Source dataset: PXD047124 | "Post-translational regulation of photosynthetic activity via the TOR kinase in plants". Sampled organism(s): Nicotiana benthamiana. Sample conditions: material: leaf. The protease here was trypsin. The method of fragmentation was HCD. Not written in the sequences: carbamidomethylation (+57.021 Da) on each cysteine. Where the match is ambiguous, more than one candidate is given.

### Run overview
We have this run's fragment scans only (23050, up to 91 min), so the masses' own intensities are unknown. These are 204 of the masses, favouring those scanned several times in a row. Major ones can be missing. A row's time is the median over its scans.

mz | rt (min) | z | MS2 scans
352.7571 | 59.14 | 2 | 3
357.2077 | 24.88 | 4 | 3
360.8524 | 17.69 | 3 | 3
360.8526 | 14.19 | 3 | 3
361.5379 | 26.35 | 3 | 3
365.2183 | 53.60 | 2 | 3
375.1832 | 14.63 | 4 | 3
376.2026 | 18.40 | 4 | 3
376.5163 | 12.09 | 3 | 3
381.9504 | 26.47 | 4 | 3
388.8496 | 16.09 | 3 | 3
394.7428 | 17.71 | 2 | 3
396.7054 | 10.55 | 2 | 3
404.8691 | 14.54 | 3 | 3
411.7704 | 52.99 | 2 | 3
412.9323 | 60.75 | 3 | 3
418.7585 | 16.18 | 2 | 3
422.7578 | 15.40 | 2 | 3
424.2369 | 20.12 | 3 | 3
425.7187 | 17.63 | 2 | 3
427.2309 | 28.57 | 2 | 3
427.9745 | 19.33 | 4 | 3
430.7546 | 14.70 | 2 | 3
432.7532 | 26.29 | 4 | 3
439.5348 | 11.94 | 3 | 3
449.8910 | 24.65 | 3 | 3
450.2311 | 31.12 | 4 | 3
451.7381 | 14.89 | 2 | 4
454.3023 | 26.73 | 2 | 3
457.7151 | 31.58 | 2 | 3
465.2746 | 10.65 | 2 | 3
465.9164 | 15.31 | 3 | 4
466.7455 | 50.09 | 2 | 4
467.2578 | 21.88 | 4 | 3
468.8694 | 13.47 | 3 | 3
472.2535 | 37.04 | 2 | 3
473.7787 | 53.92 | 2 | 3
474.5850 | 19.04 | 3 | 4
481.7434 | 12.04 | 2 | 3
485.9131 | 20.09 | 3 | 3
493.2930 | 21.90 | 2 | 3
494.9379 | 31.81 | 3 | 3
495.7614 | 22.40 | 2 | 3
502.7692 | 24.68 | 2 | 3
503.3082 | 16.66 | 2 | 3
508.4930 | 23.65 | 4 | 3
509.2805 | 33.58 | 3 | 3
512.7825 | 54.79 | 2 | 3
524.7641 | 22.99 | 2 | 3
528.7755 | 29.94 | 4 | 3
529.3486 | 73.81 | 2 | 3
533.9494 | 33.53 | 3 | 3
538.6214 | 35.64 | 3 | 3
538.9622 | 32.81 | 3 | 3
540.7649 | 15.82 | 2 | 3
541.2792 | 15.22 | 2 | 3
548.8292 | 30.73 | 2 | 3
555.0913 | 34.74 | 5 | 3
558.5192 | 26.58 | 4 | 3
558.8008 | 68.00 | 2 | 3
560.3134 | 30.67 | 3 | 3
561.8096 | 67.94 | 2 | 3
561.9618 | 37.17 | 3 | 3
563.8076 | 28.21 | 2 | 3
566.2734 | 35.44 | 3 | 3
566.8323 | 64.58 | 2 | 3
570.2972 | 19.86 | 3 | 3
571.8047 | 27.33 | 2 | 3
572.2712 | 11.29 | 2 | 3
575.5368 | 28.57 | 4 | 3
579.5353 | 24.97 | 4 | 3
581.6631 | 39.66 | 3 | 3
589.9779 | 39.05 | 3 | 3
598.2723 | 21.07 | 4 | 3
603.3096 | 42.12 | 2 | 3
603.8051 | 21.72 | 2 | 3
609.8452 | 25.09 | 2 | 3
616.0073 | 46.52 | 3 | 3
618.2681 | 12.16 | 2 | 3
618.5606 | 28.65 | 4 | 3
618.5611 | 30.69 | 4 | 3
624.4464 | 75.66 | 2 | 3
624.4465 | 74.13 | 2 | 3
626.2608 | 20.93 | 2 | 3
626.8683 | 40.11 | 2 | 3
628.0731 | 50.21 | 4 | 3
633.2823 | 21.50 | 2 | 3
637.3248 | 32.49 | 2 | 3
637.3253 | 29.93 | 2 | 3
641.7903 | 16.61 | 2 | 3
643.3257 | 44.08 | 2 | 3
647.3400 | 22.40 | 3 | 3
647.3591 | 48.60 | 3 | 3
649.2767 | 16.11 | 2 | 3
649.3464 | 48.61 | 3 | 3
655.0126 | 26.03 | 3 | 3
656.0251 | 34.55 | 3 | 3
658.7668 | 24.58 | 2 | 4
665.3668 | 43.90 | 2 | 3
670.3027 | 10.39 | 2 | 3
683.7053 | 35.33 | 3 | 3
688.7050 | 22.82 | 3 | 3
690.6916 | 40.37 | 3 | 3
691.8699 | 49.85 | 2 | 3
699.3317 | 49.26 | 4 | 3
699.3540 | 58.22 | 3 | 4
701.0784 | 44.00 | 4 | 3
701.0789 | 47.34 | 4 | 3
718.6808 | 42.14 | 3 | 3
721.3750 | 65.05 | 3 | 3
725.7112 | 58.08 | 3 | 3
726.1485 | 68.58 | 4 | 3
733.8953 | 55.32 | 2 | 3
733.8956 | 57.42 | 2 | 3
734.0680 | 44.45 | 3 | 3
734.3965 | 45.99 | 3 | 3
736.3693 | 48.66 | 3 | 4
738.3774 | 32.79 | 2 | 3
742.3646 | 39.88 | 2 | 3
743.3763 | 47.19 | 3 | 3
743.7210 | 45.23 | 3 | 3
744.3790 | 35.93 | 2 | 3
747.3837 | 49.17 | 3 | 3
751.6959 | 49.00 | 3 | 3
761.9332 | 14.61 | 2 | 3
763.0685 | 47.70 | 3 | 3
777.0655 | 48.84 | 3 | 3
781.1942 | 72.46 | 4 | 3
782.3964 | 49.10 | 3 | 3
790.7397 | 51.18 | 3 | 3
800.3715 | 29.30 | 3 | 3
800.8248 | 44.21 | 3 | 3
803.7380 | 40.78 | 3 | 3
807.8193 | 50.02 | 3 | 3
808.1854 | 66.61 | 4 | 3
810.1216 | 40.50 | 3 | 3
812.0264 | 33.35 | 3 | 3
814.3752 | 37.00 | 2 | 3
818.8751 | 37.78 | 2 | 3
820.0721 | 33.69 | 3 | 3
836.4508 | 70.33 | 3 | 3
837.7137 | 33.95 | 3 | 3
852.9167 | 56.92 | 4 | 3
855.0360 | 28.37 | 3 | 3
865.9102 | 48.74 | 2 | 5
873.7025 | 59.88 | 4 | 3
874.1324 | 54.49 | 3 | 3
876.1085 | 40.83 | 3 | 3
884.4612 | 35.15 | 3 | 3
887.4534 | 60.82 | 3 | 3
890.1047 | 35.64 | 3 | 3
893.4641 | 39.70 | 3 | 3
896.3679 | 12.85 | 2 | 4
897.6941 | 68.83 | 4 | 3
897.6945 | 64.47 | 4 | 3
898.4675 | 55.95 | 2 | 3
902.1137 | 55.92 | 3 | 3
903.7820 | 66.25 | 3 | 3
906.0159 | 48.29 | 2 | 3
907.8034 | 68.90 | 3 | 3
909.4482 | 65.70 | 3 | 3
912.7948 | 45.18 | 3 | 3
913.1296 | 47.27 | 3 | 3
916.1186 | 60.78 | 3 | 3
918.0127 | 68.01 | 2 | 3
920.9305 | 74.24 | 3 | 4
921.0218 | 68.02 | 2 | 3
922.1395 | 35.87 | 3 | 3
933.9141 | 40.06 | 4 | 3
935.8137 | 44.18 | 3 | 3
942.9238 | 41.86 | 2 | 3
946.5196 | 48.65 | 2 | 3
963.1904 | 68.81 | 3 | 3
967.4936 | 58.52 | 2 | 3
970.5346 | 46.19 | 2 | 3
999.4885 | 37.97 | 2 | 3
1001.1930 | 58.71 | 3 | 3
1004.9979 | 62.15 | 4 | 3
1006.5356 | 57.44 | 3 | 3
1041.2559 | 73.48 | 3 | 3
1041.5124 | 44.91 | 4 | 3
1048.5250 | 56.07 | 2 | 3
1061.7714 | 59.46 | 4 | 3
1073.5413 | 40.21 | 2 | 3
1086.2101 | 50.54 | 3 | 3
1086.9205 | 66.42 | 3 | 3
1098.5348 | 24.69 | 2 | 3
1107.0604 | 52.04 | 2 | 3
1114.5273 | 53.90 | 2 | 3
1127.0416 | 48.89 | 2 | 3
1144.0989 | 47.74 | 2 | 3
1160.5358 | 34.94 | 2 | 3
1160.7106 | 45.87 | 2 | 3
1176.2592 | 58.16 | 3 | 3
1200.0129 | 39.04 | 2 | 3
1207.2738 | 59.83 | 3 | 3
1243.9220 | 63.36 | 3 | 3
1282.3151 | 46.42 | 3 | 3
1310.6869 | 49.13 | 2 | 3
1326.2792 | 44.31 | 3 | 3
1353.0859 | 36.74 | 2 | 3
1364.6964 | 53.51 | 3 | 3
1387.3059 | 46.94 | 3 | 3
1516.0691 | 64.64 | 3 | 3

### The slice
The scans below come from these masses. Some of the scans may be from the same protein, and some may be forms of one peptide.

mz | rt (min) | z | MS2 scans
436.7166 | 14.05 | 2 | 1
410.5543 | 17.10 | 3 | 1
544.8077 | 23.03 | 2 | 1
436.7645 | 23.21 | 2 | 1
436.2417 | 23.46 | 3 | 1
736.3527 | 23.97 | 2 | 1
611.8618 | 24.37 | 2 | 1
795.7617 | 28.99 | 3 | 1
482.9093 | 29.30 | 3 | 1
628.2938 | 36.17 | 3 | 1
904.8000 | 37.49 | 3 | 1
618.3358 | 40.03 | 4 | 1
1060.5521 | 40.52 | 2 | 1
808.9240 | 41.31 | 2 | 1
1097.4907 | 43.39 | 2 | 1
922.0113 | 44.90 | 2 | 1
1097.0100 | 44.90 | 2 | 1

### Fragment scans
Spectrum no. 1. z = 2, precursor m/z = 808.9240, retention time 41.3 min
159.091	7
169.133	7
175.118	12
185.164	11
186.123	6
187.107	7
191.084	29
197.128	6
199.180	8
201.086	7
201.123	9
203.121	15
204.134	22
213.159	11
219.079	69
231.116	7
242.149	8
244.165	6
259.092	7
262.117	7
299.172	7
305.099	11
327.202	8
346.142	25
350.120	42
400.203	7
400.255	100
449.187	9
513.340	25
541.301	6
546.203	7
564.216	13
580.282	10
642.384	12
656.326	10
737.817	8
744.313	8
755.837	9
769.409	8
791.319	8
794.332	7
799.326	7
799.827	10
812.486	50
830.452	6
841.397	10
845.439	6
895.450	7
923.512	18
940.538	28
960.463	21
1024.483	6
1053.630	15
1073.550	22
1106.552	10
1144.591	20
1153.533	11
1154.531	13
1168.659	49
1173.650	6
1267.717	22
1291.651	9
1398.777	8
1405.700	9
Suggested sequence: SMMVDIQGLELPVGK
Confidence: 0.99
From: Alpha-xylosidase 1-like (LOC104245254, A0A1U7YB13, Nicotiana sylvestris)
Ions assigned:
- 169.133: internal PV-CO
- 186.123: y2-H2O
- 187.107: y2-NH3
- 191.084: a2
- 197.128: internal PV
- 203.121: internal MV-CO
- 204.134: y2
- 219.079: b2
- 231.116: internal MV
- 242.149: internal IQ
- 299.172: internal IQG
- 346.142: internal MVD
- 350.120: b3
- 400.255: y4
- 449.187: b4
- 513.340: y5
- 546.203: b5-H2O
- 564.216: b5
- 642.384: y6
- 812.486: y8
- 923.512: y9-NH3
- 940.538: y9
- 1053.630: y10
- 1168.659: y11
- 1267.717: y12
- 1398.777: y13

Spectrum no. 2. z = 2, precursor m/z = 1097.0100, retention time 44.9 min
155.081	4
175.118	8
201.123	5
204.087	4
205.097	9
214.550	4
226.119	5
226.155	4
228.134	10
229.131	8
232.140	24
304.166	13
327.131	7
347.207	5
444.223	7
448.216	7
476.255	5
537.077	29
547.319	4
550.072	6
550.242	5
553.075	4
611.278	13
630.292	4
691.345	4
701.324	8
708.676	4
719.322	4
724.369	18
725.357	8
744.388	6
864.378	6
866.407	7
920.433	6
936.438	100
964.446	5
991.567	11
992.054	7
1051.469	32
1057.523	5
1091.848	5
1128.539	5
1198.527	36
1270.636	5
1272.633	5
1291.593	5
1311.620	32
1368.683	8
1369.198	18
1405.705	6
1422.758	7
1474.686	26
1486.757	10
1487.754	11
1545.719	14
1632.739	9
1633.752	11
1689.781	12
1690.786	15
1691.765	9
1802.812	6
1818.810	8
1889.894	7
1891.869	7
Suggested sequence: FGVAEGSAYLFDPDIYTDGR
Confidence: 0.99
From: a variant or close relative of Fasciclin-like arabinogalactan protein 17 (LOC104232249, A0A1U7XB65, Nicotiana sylvestris)
Ions assigned:
- 175.118: y1
- 205.097: b2
- 228.134: internal GVA
- 232.140: y2
- 304.166: b3
- 448.216: y4
- 611.278: y5
- 630.292: b7-H2O
- 701.324: b8-H2O
- 724.369: y6
- 864.378: b9-H2O
- 936.438: y8
- 1051.469: y9
- 1198.527: y10
- 1311.620: y11
- 1474.686: y12
- 1545.719: y13
- 1632.739: y14
- 1633.752: y14 isotope
- 1689.781: y15
- 1690.786: y15 isotope
- 1818.810: y16

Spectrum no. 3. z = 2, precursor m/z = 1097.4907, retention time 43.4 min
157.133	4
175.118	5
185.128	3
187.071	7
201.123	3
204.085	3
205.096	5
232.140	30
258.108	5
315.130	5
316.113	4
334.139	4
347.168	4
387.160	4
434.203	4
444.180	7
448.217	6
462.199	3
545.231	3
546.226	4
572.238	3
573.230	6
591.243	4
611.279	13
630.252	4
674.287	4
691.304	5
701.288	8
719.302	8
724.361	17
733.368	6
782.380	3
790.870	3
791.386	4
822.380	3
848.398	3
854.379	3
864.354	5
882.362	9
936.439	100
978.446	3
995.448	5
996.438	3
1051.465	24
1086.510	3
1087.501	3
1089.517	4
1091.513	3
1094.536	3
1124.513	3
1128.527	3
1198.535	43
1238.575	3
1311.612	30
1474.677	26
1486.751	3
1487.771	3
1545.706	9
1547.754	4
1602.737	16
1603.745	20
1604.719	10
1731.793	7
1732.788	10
Suggested sequence: FGAGEEGAYLFDPDIYTDGR as its M+1 isotope
Confidence: 0.99
From: Fasciclin-like arabinogalactan protein 17 (LOC104232249, A0A1U7XB65, Nicotiana sylvestris)
Ions assigned:
- 175.118: y1
- 187.071: internal GE
- 205.096: b2
- 232.140: y2
- 258.108: internal AGE
- 315.130: internal GAGE
- 316.113: internal GEE
- 347.168: y3
- 434.203: a5
- 444.180: b5-H2O
- 448.217: y4
- 462.199: b5
- 573.230: b6-H2O
- 591.243: b6
- 611.279: y5
- 630.252: b7-H2O
- 691.304: a8
- 701.288: b8-H2O
- 719.302: b8
- 724.361: y6
- 864.354: b9-H2O
- 882.362: b9
- 936.439: y8
- 995.448: b10
- 1051.465: y9
- 1124.513: b11-H2O
- 1198.535: y10
- 1311.612: y11
- 1474.677: y12
- 1545.706: y13
- 1602.737: y14
- 1603.745: y14 isotope
- 1731.793: y15
- 1732.788: y15 isotope

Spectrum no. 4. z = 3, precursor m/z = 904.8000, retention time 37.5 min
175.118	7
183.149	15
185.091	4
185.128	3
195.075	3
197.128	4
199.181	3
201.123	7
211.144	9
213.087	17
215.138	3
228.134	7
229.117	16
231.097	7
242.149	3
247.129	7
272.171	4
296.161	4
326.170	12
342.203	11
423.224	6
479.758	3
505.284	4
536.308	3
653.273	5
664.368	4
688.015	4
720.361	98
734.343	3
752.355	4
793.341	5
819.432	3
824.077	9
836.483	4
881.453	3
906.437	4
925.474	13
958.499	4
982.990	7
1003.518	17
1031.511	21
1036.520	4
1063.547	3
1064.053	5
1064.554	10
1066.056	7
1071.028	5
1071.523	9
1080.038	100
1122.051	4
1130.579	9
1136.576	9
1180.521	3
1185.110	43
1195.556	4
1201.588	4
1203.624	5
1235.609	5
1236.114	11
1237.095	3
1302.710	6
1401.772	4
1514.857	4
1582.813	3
Suggested sequence: ETLPLPPDASNTLYIEGLPADSSRR
Confidence: 0.90
From: Uncharacterized protein LOC104218542 (LOC104218542, A0A1U7VR03, Nicotiana sylvestris)
Ions assigned:
- 175.118: y1
- 183.149: internal LP-CO
- 197.128: internal TL-H2O
- 211.144: internal LP
- 213.087: b2-H2O
- 215.138: internal TL
- 231.097: b2
- 326.170: b3-H2O
- 423.224: b4-H2O
- 479.758: y9(2+)
- 505.284: y4
- 536.308: b5-H2O
- 925.474: y17(2+)
- 958.499: y9
- 982.990: y18(2+)
- 1003.518: b10-H2O
- 1031.511: y19(2+)
- 1071.028: y20-H2O(2+)
- 1071.523: y20-NH3(2+)
- 1080.038: y20(2+)
- 1136.576: y21(2+)
- 1185.110: y22(2+)

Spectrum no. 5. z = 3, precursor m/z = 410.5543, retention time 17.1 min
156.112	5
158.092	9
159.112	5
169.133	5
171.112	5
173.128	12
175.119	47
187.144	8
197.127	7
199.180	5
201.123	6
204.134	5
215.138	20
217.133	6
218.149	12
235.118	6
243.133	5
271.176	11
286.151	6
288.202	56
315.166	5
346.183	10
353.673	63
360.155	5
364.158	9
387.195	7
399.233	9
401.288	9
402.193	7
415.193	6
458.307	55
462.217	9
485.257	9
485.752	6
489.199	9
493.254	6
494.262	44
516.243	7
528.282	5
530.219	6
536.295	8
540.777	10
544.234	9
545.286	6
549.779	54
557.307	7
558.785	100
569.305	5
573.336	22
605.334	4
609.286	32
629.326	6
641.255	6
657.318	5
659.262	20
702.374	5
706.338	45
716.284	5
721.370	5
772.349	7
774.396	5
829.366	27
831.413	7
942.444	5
Suggested sequence: LEREEEGVLR
Confidence: 0.99
From: Large ribosomal subunit protein uL6c (LOC107760041, A0A1S3X1I5, Nicotiana tabacum)
Ions assigned:
- 158.092: y1-NH3
- 175.119: y1
- 215.138: a2
- 243.133: b2
- 271.176: y2-NH3
- 286.151: internal ER
- 288.202: y2
- 399.233: b3
- 415.193: internal ERE
- 485.257: y8-H2O(2+)
- 485.752: y8-NH3(2+)
- 494.262: y8(2+)
- 528.282: b4
- 544.234: internal EREE
- 549.779: y9-H2O(2+)
- 558.785: y9(2+)
- 573.336: y5
- 629.326: a5
- 657.318: b5
- 702.374: y6
- 831.413: y7
- 942.444: b8

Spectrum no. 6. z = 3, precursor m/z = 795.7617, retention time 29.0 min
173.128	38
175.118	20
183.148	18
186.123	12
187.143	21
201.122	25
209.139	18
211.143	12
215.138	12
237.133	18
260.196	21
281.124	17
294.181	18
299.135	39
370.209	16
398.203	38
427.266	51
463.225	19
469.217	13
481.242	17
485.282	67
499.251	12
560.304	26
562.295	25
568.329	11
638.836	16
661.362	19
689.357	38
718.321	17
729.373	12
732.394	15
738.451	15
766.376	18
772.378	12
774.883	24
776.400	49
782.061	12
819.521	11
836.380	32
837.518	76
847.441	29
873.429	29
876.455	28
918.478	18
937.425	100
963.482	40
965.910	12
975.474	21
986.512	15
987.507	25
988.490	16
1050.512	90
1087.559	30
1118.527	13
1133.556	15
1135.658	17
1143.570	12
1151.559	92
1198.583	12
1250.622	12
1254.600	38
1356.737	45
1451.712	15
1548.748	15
Suggested sequence: IGKQPITVPSNVTLTM(+15.99)EGQDLK
Confidence: 0.99
From: Large ribosomal subunit protein uL6c (LOC107760041, A0A1S3X1I5, Nicotiana tabacum)
Ions assigned:
- 173.128: internal TV-CO
- 183.148: internal PI-CO
- 186.123: internal GK
- 187.143: internal IT-CO
- 201.122: internal TV
- 211.143: internal PI
- 215.138: internal IT
- 260.196: y2
- 281.124: internal PSN-H2O
- 299.135: internal PSN
- 398.203: internal VPSN
- 427.266: b4
- 463.225: internal TLTM(+15.99)
- 469.217: y8(2+)
- 499.251: internal PSNVT
- 560.304: y5
- 568.329: b11(2+)
- 689.357: y6
- 738.451: b7
- 766.376: y14-NH3(2+)
- 772.378: y7-CH4SO
- 774.883: y14(2+)
- 819.521: b8-H2O
- 836.380: y7
- 837.518: b8
- 873.429: y8-CH4SO
- 937.425: y8
- 986.512: y9-CH4SO
- 1050.512: y9
- 1087.559: y10-CH4SO
- 1133.556: y10-H2O
- 1135.658: b11
- 1151.559: y10
- 1250.622: y11
- 1451.712: y13
- 1548.748: y14

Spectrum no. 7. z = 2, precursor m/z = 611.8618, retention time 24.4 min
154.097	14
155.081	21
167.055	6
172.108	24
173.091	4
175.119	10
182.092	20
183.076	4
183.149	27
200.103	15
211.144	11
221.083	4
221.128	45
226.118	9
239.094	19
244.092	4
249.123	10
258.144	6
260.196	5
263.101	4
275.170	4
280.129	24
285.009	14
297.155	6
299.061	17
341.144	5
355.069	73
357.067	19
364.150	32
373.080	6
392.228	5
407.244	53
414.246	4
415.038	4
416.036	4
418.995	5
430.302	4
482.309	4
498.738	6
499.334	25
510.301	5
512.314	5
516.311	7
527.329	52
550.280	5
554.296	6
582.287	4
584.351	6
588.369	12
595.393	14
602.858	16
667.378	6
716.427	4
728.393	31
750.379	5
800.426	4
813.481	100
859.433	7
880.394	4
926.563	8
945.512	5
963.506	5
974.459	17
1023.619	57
Suggested sequence: QAPLPQSAGLLK
Confidence: 0.99
From: Uncharacterized protein LOC104218542 (LOC104218542, A0A1U7VR03, Nicotiana sylvestris)
Ions assigned:
- 172.108: a2
- 182.092: b2-H2O
- 183.076: b2-NH3
- 200.103: b2
- 260.196: y2
- 280.129: b3-NH3
- 297.155: b3
- 392.228: b4-H2O
- 407.244: y8(2+)
- 430.302: y4
- 512.314: y10(2+)
- 554.296: internal PQSAGL
- 588.369: y6
- 602.858: p-H2O(2+)
- 716.427: y7
- 813.481: y8
- 926.563: y9
- 945.512: b10-H2O
- 1023.619: y10

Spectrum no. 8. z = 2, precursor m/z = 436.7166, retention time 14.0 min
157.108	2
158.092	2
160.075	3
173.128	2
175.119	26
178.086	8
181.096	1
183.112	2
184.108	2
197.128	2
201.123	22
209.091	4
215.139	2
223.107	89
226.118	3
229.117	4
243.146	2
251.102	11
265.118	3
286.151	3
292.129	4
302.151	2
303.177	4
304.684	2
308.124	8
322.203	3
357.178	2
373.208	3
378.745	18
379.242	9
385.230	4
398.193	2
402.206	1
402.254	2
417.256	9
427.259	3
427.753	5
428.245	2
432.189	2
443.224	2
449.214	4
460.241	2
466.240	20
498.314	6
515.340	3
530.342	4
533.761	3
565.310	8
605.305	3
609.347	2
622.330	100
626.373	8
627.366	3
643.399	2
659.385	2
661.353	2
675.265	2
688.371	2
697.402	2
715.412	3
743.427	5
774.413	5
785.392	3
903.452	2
Suggested sequence: SYGVYQR
Confidence: 0.99
From: Alpha-xylosidase 1-like (LOC104245254, A0A1U7YB13, Nicotiana sylvestris)
Ions assigned:
- 157.108: y1-H2O
- 158.092: y1-NH3
- 175.119: y1
- 223.107: a2
- 251.102: b2
- 286.151: y2-NH3
- 292.129: internal YQ
- 303.177: y2
- 308.124: b3
- 449.214: y3-NH3
- 466.240: y3
- 565.310: y4
- 605.305: y5-NH3
- 622.330: y5
- 785.392: y6
Likely also present: NKYEDEINKR, 3+, precursor 436.89. Ions: b2 243.146, y3 417.256, y4 530.342, y5 659.385, y6 774.413, y7 903.452

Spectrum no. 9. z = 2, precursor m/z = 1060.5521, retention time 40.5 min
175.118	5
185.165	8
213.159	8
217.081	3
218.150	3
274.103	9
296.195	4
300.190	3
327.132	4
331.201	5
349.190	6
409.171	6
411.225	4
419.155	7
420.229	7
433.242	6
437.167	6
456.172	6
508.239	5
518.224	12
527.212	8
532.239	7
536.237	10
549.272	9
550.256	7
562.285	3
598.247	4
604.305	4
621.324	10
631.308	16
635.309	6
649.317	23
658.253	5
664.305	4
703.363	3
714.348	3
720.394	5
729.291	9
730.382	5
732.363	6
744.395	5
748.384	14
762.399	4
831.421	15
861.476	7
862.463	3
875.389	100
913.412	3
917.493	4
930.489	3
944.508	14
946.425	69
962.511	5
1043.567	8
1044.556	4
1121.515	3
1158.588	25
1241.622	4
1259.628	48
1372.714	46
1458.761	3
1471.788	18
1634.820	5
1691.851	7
Suggested sequence: LVSEGYVLTVLAPNDEAMAK
Confidence: 0.99
From: Fasciclin-like arabinogalactan protein 17 (LOC104232249, A0A1U7XB65, Nicotiana sylvestris)
Ions assigned:
- 185.165: a2
- 213.159: b2
- 217.081: internal SE
- 218.150: y2
- 274.103: internal SEG
- 300.190: b3
- 349.190: y3
- 411.225: b4-H2O
- 420.229: y4
- 433.242: internal GYVL
- 437.167: internal SEGY
- 456.172: internal PNDE
- 527.212: internal PNDEA
- 532.239: y5-NH3
- 549.272: y5
- 621.324: y12-H2O(2+)
- 631.308: b6-H2O
- 649.317: b6
- 658.253: internal PNDEAM
- 664.305: y6
- 720.394: a7
- 730.382: b7-H2O
- 748.384: b7
- 861.476: b8
- 875.389: y8
- 944.508: b9-H2O
- 946.425: y9
- 962.511: b9
- 1043.567: b10-H2O
- 1158.588: y11
- 1241.622: y12-H2O
- 1259.628: y12
- 1372.714: y13
- 1471.788: y14
- 1634.820: y15
- 1691.851: y16

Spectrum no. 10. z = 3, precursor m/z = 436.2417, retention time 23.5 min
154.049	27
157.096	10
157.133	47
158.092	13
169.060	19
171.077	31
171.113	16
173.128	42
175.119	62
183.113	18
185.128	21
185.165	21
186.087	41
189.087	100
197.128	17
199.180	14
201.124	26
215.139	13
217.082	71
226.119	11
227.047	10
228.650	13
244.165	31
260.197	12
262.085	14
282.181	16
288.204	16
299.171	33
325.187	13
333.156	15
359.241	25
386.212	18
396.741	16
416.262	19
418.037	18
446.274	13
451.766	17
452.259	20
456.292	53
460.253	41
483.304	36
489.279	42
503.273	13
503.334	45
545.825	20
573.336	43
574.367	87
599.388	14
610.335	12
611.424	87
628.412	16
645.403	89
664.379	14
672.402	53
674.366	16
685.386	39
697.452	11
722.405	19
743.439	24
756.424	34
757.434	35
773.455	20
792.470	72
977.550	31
Suggested sequence: SEIGQFAASIRK
Confidence: 0.99
From: Large ribosomal subunit protein uL6c (LOC107760041, A0A1S3X1I5, Nicotiana tabacum)
Ions assigned:
- 189.087: a2
- 217.082: b2
- 299.171: internal IGQ
- 333.156: internal GQF
- 396.741: y7(2+)
- 451.766: y8-H2O(2+)
- 452.259: y8-NH3(2+)
- 489.279: y9(2+)
- 503.334: y4
- 545.825: y10(2+)
- 574.367: y5
- 645.403: y6
- 792.470: y7
- 977.550: y9
Likely also present: VTVLGLDR, 2+, precursor 436.76. Ions: y1 175.119, b2 201.124, y4 460.253, y5 573.336, y6 672.402, y7 773.455

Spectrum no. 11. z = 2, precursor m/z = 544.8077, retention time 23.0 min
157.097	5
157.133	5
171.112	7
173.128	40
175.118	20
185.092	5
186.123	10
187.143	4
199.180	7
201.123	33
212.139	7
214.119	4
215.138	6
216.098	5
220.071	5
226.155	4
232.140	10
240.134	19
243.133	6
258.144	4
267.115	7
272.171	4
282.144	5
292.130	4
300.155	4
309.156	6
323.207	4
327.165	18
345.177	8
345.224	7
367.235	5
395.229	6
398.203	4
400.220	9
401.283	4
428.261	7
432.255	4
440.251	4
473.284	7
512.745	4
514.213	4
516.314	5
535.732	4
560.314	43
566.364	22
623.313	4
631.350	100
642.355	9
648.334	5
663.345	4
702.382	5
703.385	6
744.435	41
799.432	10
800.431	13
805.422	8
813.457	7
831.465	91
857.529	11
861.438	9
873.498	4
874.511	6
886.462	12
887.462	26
Suggested sequence: GSISLASQLGR
Confidence: 0.99
From: Aspartic proteinase nepenthesin-1 (LOC104218327, A0A1U7VXI2, Nicotiana sylvestris)
Ions assigned:
- 171.112: internal LG
- 175.118: y1
- 216.098: internal SQ
- 232.140: y2
- 240.134: b3-H2O
- 258.144: b3
- 327.165: b4-H2O
- 345.177: b4
- 345.224: y3
- 400.220: internal LASQ
- 440.251: b5-H2O
- 473.284: y4
- 560.314: y5
- 631.350: y6
- 744.435: y7
- 813.457: y8-H2O
- 831.465: y8
Likely also present: TVSPADDILR, 2+, precursor 543.79. Ions: b2 201.123, y3 401.283, y4 516.314, y7 799.432, y8 886.462

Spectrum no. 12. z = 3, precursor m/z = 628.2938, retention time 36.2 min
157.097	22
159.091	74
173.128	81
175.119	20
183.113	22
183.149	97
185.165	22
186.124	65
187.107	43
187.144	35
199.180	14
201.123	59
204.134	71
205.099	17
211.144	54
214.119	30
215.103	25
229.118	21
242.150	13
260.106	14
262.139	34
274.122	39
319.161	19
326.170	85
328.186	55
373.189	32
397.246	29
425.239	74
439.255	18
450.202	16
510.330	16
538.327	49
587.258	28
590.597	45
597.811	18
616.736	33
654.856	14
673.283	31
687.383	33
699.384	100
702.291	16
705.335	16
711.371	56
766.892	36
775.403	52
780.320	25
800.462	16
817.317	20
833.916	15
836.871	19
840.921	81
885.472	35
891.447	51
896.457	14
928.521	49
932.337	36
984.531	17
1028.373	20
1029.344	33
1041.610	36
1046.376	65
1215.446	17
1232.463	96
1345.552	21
Suggested sequence: IPLDVIWNDDDHMDGK
Confidence: 0.99
From: Alpha-xylosidase 1-like (LOC104245254, A0A1U7YB13, Nicotiana sylvestris)
Ions assigned:
- 159.091: imm(W)
- 183.149: a2
- 186.124: y2-H2O
- 187.107: y2-NH3
- 204.134: y2
- 211.144: b2
- 319.161: y3
- 326.170: internal PLD
- 328.186: internal LDV
- 425.239: internal PLDV
- 439.255: b4
- 450.202: y4
- 510.330: a5
- 538.327: b5
- 587.258: y5
- 590.597: y15(3+)
- 616.736: y10(2+)
- 673.283: y11(2+)
- 702.291: y6
- 780.320: y13(2+)
- 817.317: y7
- 836.871: y14(2+)
- 932.337: y8
- 1028.373: y9-H2O
- 1029.344: y9-NH3
- 1046.376: y9
- 1215.446: y10-NH3
- 1232.463: y10
- 1345.552: y11

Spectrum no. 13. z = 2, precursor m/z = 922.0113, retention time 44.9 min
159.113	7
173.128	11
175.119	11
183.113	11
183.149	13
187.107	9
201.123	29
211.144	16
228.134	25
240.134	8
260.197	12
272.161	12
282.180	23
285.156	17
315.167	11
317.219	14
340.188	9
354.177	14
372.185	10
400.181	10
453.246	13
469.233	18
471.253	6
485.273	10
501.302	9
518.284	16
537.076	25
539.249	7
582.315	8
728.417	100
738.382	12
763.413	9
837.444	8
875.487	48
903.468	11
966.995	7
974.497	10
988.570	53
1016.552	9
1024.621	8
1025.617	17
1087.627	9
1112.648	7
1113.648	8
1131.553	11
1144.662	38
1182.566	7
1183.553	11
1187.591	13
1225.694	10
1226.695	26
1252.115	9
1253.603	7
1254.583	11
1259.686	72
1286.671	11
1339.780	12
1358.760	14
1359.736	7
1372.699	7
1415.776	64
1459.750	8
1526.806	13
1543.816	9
Suggested sequence: ISVQGVDGVLFPIEEIK
Confidence: 0.99
From: Fasciclin-like arabinogalactan protein 17 (LOC104232249, A0A1U7XB65, Nicotiana sylvestris)
Ions assigned:
- 159.113: internal SV-CO
- 173.128: a2
- 183.113: b2-H2O
- 183.149: internal PI-CO
- 187.107: internal SV
- 201.123: b2
- 211.144: internal PI
- 228.134: internal VQ
- 260.197: y2
- 282.180: b3-H2O
- 285.156: internal VQG
- 315.167: internal SVQ
- 340.188: internal PIE
- 372.185: internal SVQG
- 400.181: internal QGVD
- 485.273: b5
- 518.284: y4
- 582.315: internal PIEEI
- 728.417: y6
- 738.382: b8-H2O
- 763.413: y14-H2O(2+)
- 837.444: b9-H2O
- 875.487: y7
- 988.570: y8
- 1144.662: y10
- 1259.686: y11
- 1358.760: y12
- 1415.776: y13
- 1526.806: y14-NH3

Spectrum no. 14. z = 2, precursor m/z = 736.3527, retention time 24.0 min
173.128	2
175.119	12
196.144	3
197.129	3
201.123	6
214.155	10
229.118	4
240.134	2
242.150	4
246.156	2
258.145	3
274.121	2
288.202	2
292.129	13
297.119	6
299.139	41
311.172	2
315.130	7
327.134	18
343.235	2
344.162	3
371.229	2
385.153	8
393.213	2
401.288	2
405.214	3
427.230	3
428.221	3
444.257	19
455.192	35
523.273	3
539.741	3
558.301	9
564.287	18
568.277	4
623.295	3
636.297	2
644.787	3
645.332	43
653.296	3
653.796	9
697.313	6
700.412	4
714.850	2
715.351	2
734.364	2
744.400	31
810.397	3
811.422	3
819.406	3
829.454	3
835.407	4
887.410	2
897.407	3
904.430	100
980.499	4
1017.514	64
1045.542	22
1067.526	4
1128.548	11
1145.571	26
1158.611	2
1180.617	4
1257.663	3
Suggested sequence: YYQVCVTNPTAR
Confidence: 0.99
From: Photosystem II 5 kDa protein, chloroplastic-like (LOC107811505, A0A1S4BSS6, Nicotiana tabacum)
Ions assigned:
- 173.128: internal VT-CO
- 175.119: y1
- 201.123: internal VT
- 246.156: y2
- 292.129: internal YQ
- 299.139: a2
- 327.134: b2
- 427.230: y4-NH3
- 444.257: y4
- 455.192: b3
- 558.301: y5
- 564.287: y10-H2O(2+)
- 1017.514: y9
- 1128.548: y10-NH3
- 1145.571: y10

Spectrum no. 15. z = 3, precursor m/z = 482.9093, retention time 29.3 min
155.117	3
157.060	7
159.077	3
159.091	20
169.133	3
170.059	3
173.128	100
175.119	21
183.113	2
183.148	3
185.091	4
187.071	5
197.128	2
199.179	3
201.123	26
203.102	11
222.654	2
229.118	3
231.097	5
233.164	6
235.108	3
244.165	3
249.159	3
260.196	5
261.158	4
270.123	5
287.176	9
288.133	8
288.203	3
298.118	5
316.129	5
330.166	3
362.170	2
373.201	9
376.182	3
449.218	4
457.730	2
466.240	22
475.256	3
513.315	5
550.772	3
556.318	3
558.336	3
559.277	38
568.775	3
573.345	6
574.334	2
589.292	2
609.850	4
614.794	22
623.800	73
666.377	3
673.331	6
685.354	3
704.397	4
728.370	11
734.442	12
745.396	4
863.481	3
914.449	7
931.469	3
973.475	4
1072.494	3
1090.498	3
Suggested sequence: TVEWWGDEIRR
Confidence: 0.99
From: Alpha-xylosidase 1-like (LOC104245254, A0A1U7YB13, Nicotiana sylvestris)
Ions assigned:
- 159.091: imm(W)
- 173.128: a2
- 175.119: y1
- 183.113: b2-H2O
- 201.123: b2
- 222.654: y3(2+)
- 229.118: internal VE
- 287.176: y4(2+)
- 288.133: internal EW-CO
- 298.118: internal EW-H2O
- 316.129: internal EW
- 330.166: b3
- 373.201: y6(2+)
- 457.730: y7-NH3(2+)
- 466.240: y7(2+)
- 550.772: y8-NH3(2+)
- 556.318: y4-NH3
- 559.277: y8(2+)
- 573.345: y4
- 614.794: y9-H2O(2+)
- 623.800: y9(2+)
- 673.331: y10(2+)
- 728.370: y6-NH3
- 745.396: y6
- 914.449: y7-NH3
- 931.469: y7

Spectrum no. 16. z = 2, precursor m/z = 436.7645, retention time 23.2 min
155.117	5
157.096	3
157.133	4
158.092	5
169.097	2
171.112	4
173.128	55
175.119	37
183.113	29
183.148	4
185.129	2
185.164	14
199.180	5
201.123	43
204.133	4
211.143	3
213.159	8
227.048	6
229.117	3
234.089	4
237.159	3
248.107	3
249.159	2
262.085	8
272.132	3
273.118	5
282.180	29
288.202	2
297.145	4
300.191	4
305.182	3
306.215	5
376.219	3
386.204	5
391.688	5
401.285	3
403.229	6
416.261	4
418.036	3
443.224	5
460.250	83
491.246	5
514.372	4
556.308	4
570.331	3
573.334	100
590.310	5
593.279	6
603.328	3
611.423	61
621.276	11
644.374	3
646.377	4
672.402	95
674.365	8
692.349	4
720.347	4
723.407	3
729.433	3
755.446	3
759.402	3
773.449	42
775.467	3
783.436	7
Suggested sequence: VTVLGLDR
Confidence: 0.99
From: Alpha-xylosidase 1-like (LOC104245254, A0A1U7YB13, Nicotiana sylvestris)
Ions assigned:
- 158.092: y1-NH3
- 171.112: internal LG
- 173.128: a2
- 175.119: y1
- 183.113: b2-H2O
- 185.164: internal VL-CO
- 201.123: b2
- 213.159: internal VL
- 229.117: internal LD
- 272.132: y2-H2O
- 273.118: y2-NH3
- 282.180: b3-H2O
- 300.191: b3
- 386.204: y3-NH3
- 403.229: y3
- 443.224: y4-NH3
- 460.250: y4
- 556.308: y5-NH3
- 573.334: y5
- 672.402: y6
- 755.446: y7-H2O
- 773.449: y7

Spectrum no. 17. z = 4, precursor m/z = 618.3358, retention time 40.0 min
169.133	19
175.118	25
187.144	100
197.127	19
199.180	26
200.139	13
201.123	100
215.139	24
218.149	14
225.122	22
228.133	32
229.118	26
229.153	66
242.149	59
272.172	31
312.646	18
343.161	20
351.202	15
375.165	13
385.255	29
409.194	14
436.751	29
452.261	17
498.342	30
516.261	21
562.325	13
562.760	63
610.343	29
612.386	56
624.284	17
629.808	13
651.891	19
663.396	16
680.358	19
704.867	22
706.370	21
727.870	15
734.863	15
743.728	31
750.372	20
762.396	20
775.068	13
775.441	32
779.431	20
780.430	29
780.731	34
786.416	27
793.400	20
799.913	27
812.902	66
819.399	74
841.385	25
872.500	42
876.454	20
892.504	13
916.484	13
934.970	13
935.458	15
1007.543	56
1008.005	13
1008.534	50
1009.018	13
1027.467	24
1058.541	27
Suggested sequence: IQITDAEKERWEVPYNLLPR
Confidence: 0.99
From: a variant or close relative of Alpha-xylosidase 1-like (LOC104245254, A0A1U7YB13, Nicotiana sylvestris)
Ions assigned:
- 175.118: y1
- 225.122: b2-NH3
- 242.149: b2
- 272.172: y2
- 375.165: internal PYN
- 385.255: y3
- 436.751: y7(2+)
- 498.342: y4
- 612.386: y5
- 743.728: y18(3+)
- 750.372: b12(2+)
- 775.441: y6
- 786.416: y12(2+)
- 799.913: b13(2+)
- 872.500: y7
- 1008.005: y16(2+)
- 1058.541: y17(2+)

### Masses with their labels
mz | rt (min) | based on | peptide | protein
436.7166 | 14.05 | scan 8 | SYGVYQR | Alpha-xylosidase 1-like (A0A1U7YB13)
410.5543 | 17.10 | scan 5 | LEREEEGVLR | Large ribosomal subunit protein uL6c (A0A1S3X1I5)
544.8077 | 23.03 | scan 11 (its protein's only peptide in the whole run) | GSISLASQLGR | Aspartic proteinase nepenthesin-1 (A0A1U7VXI2) (rests on one peptide)
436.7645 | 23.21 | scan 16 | VTVLGLDR | Alpha-xylosidase 1-like (A0A1U7YB13)
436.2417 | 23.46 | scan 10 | SEIGQFAASIRK | Large ribosomal subunit protein uL6c (A0A1S3X1I5)
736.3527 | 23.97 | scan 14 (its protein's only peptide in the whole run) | YYQVCVTNPTAR | Photosystem II 5 kDa protein, chloroplastic-like (A0A1S4BSS6) (rests on one peptide)
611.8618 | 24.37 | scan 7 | QAPLPQSAGLLK | Uncharacterized protein LOC104218542 (A0A1U7VR03)
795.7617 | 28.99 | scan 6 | IGKQPITVPSNVTLTM(+15.99)EGQDLK | Large ribosomal subunit protein uL6c (A0A1S3X1I5)
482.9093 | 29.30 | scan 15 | TVEWWGDEIRR | Alpha-xylosidase 1-like (A0A1U7YB13)
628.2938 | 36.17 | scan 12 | IPLDVIWNDDDHMDGK | Alpha-xylosidase 1-like (A0A1U7YB13)
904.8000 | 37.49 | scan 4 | ETLPLPPDASNTLYIEGLPADSSRR | Uncharacterized protein LOC104218542 (A0A1U7VR03)
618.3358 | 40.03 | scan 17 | IQITDAEKERWEVPYNLLPR | a variant or close relative of Alpha-xylosidase 1-like (A0A1U7YB13)
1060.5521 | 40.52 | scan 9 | LVSEGYVLTVLAPNDEAMAK | Fasciclin-like arabinogalactan protein 17 (A0A1U7XB65)
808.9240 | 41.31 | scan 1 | SMMVDIQGLELPVGK | Alpha-xylosidase 1-like (A0A1U7YB13)
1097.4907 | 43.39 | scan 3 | FGAGEEGAYLFDPDIYTDGR as its M+1 isotope | Fasciclin-like arabinogalactan protein 17 (A0A1U7XB65)
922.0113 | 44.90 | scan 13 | ISVQGVDGVLFPIEEIK | Fasciclin-like arabinogalactan protein 17 (A0A1U7XB65)
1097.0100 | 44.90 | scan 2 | FGVAEGSAYLFDPDIYTDGR | a variant or close relative of Fasciclin-like arabinogalactan protein 17 (A0A1U7XB65)

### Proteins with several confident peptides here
- Scans 1, 8, 12, 15, 16 and 17: 6 peptides of Alpha-xylosidase 1-like (LOC104245254, A0A1U7YB13, Nicotiana sylvestris) or of its close relatives.
- Scans 2, 3, 9 and 13: 4 peptides of Fasciclin-like arabinogalactan protein 17 (LOC104232249, A0A1U7XB65, Nicotiana sylvestris) or of its close relatives.
- Scans 4 and 7: 2 peptides of Uncharacterized protein LOC104218542 (LOC104218542, A0A1U7VR03, Nicotiana sylvestris). These scans cover residues 11-22 and 141-165 of its 251 residues.
- Scans 5, 6 and 10: 3 peptides of Large ribosomal subunit protein uL6c (LOC107760041, A0A1S3X1I5, Nicotiana tabacum). These scans cover residues 50-71, 89-98 and 186-197 of its 227 residues.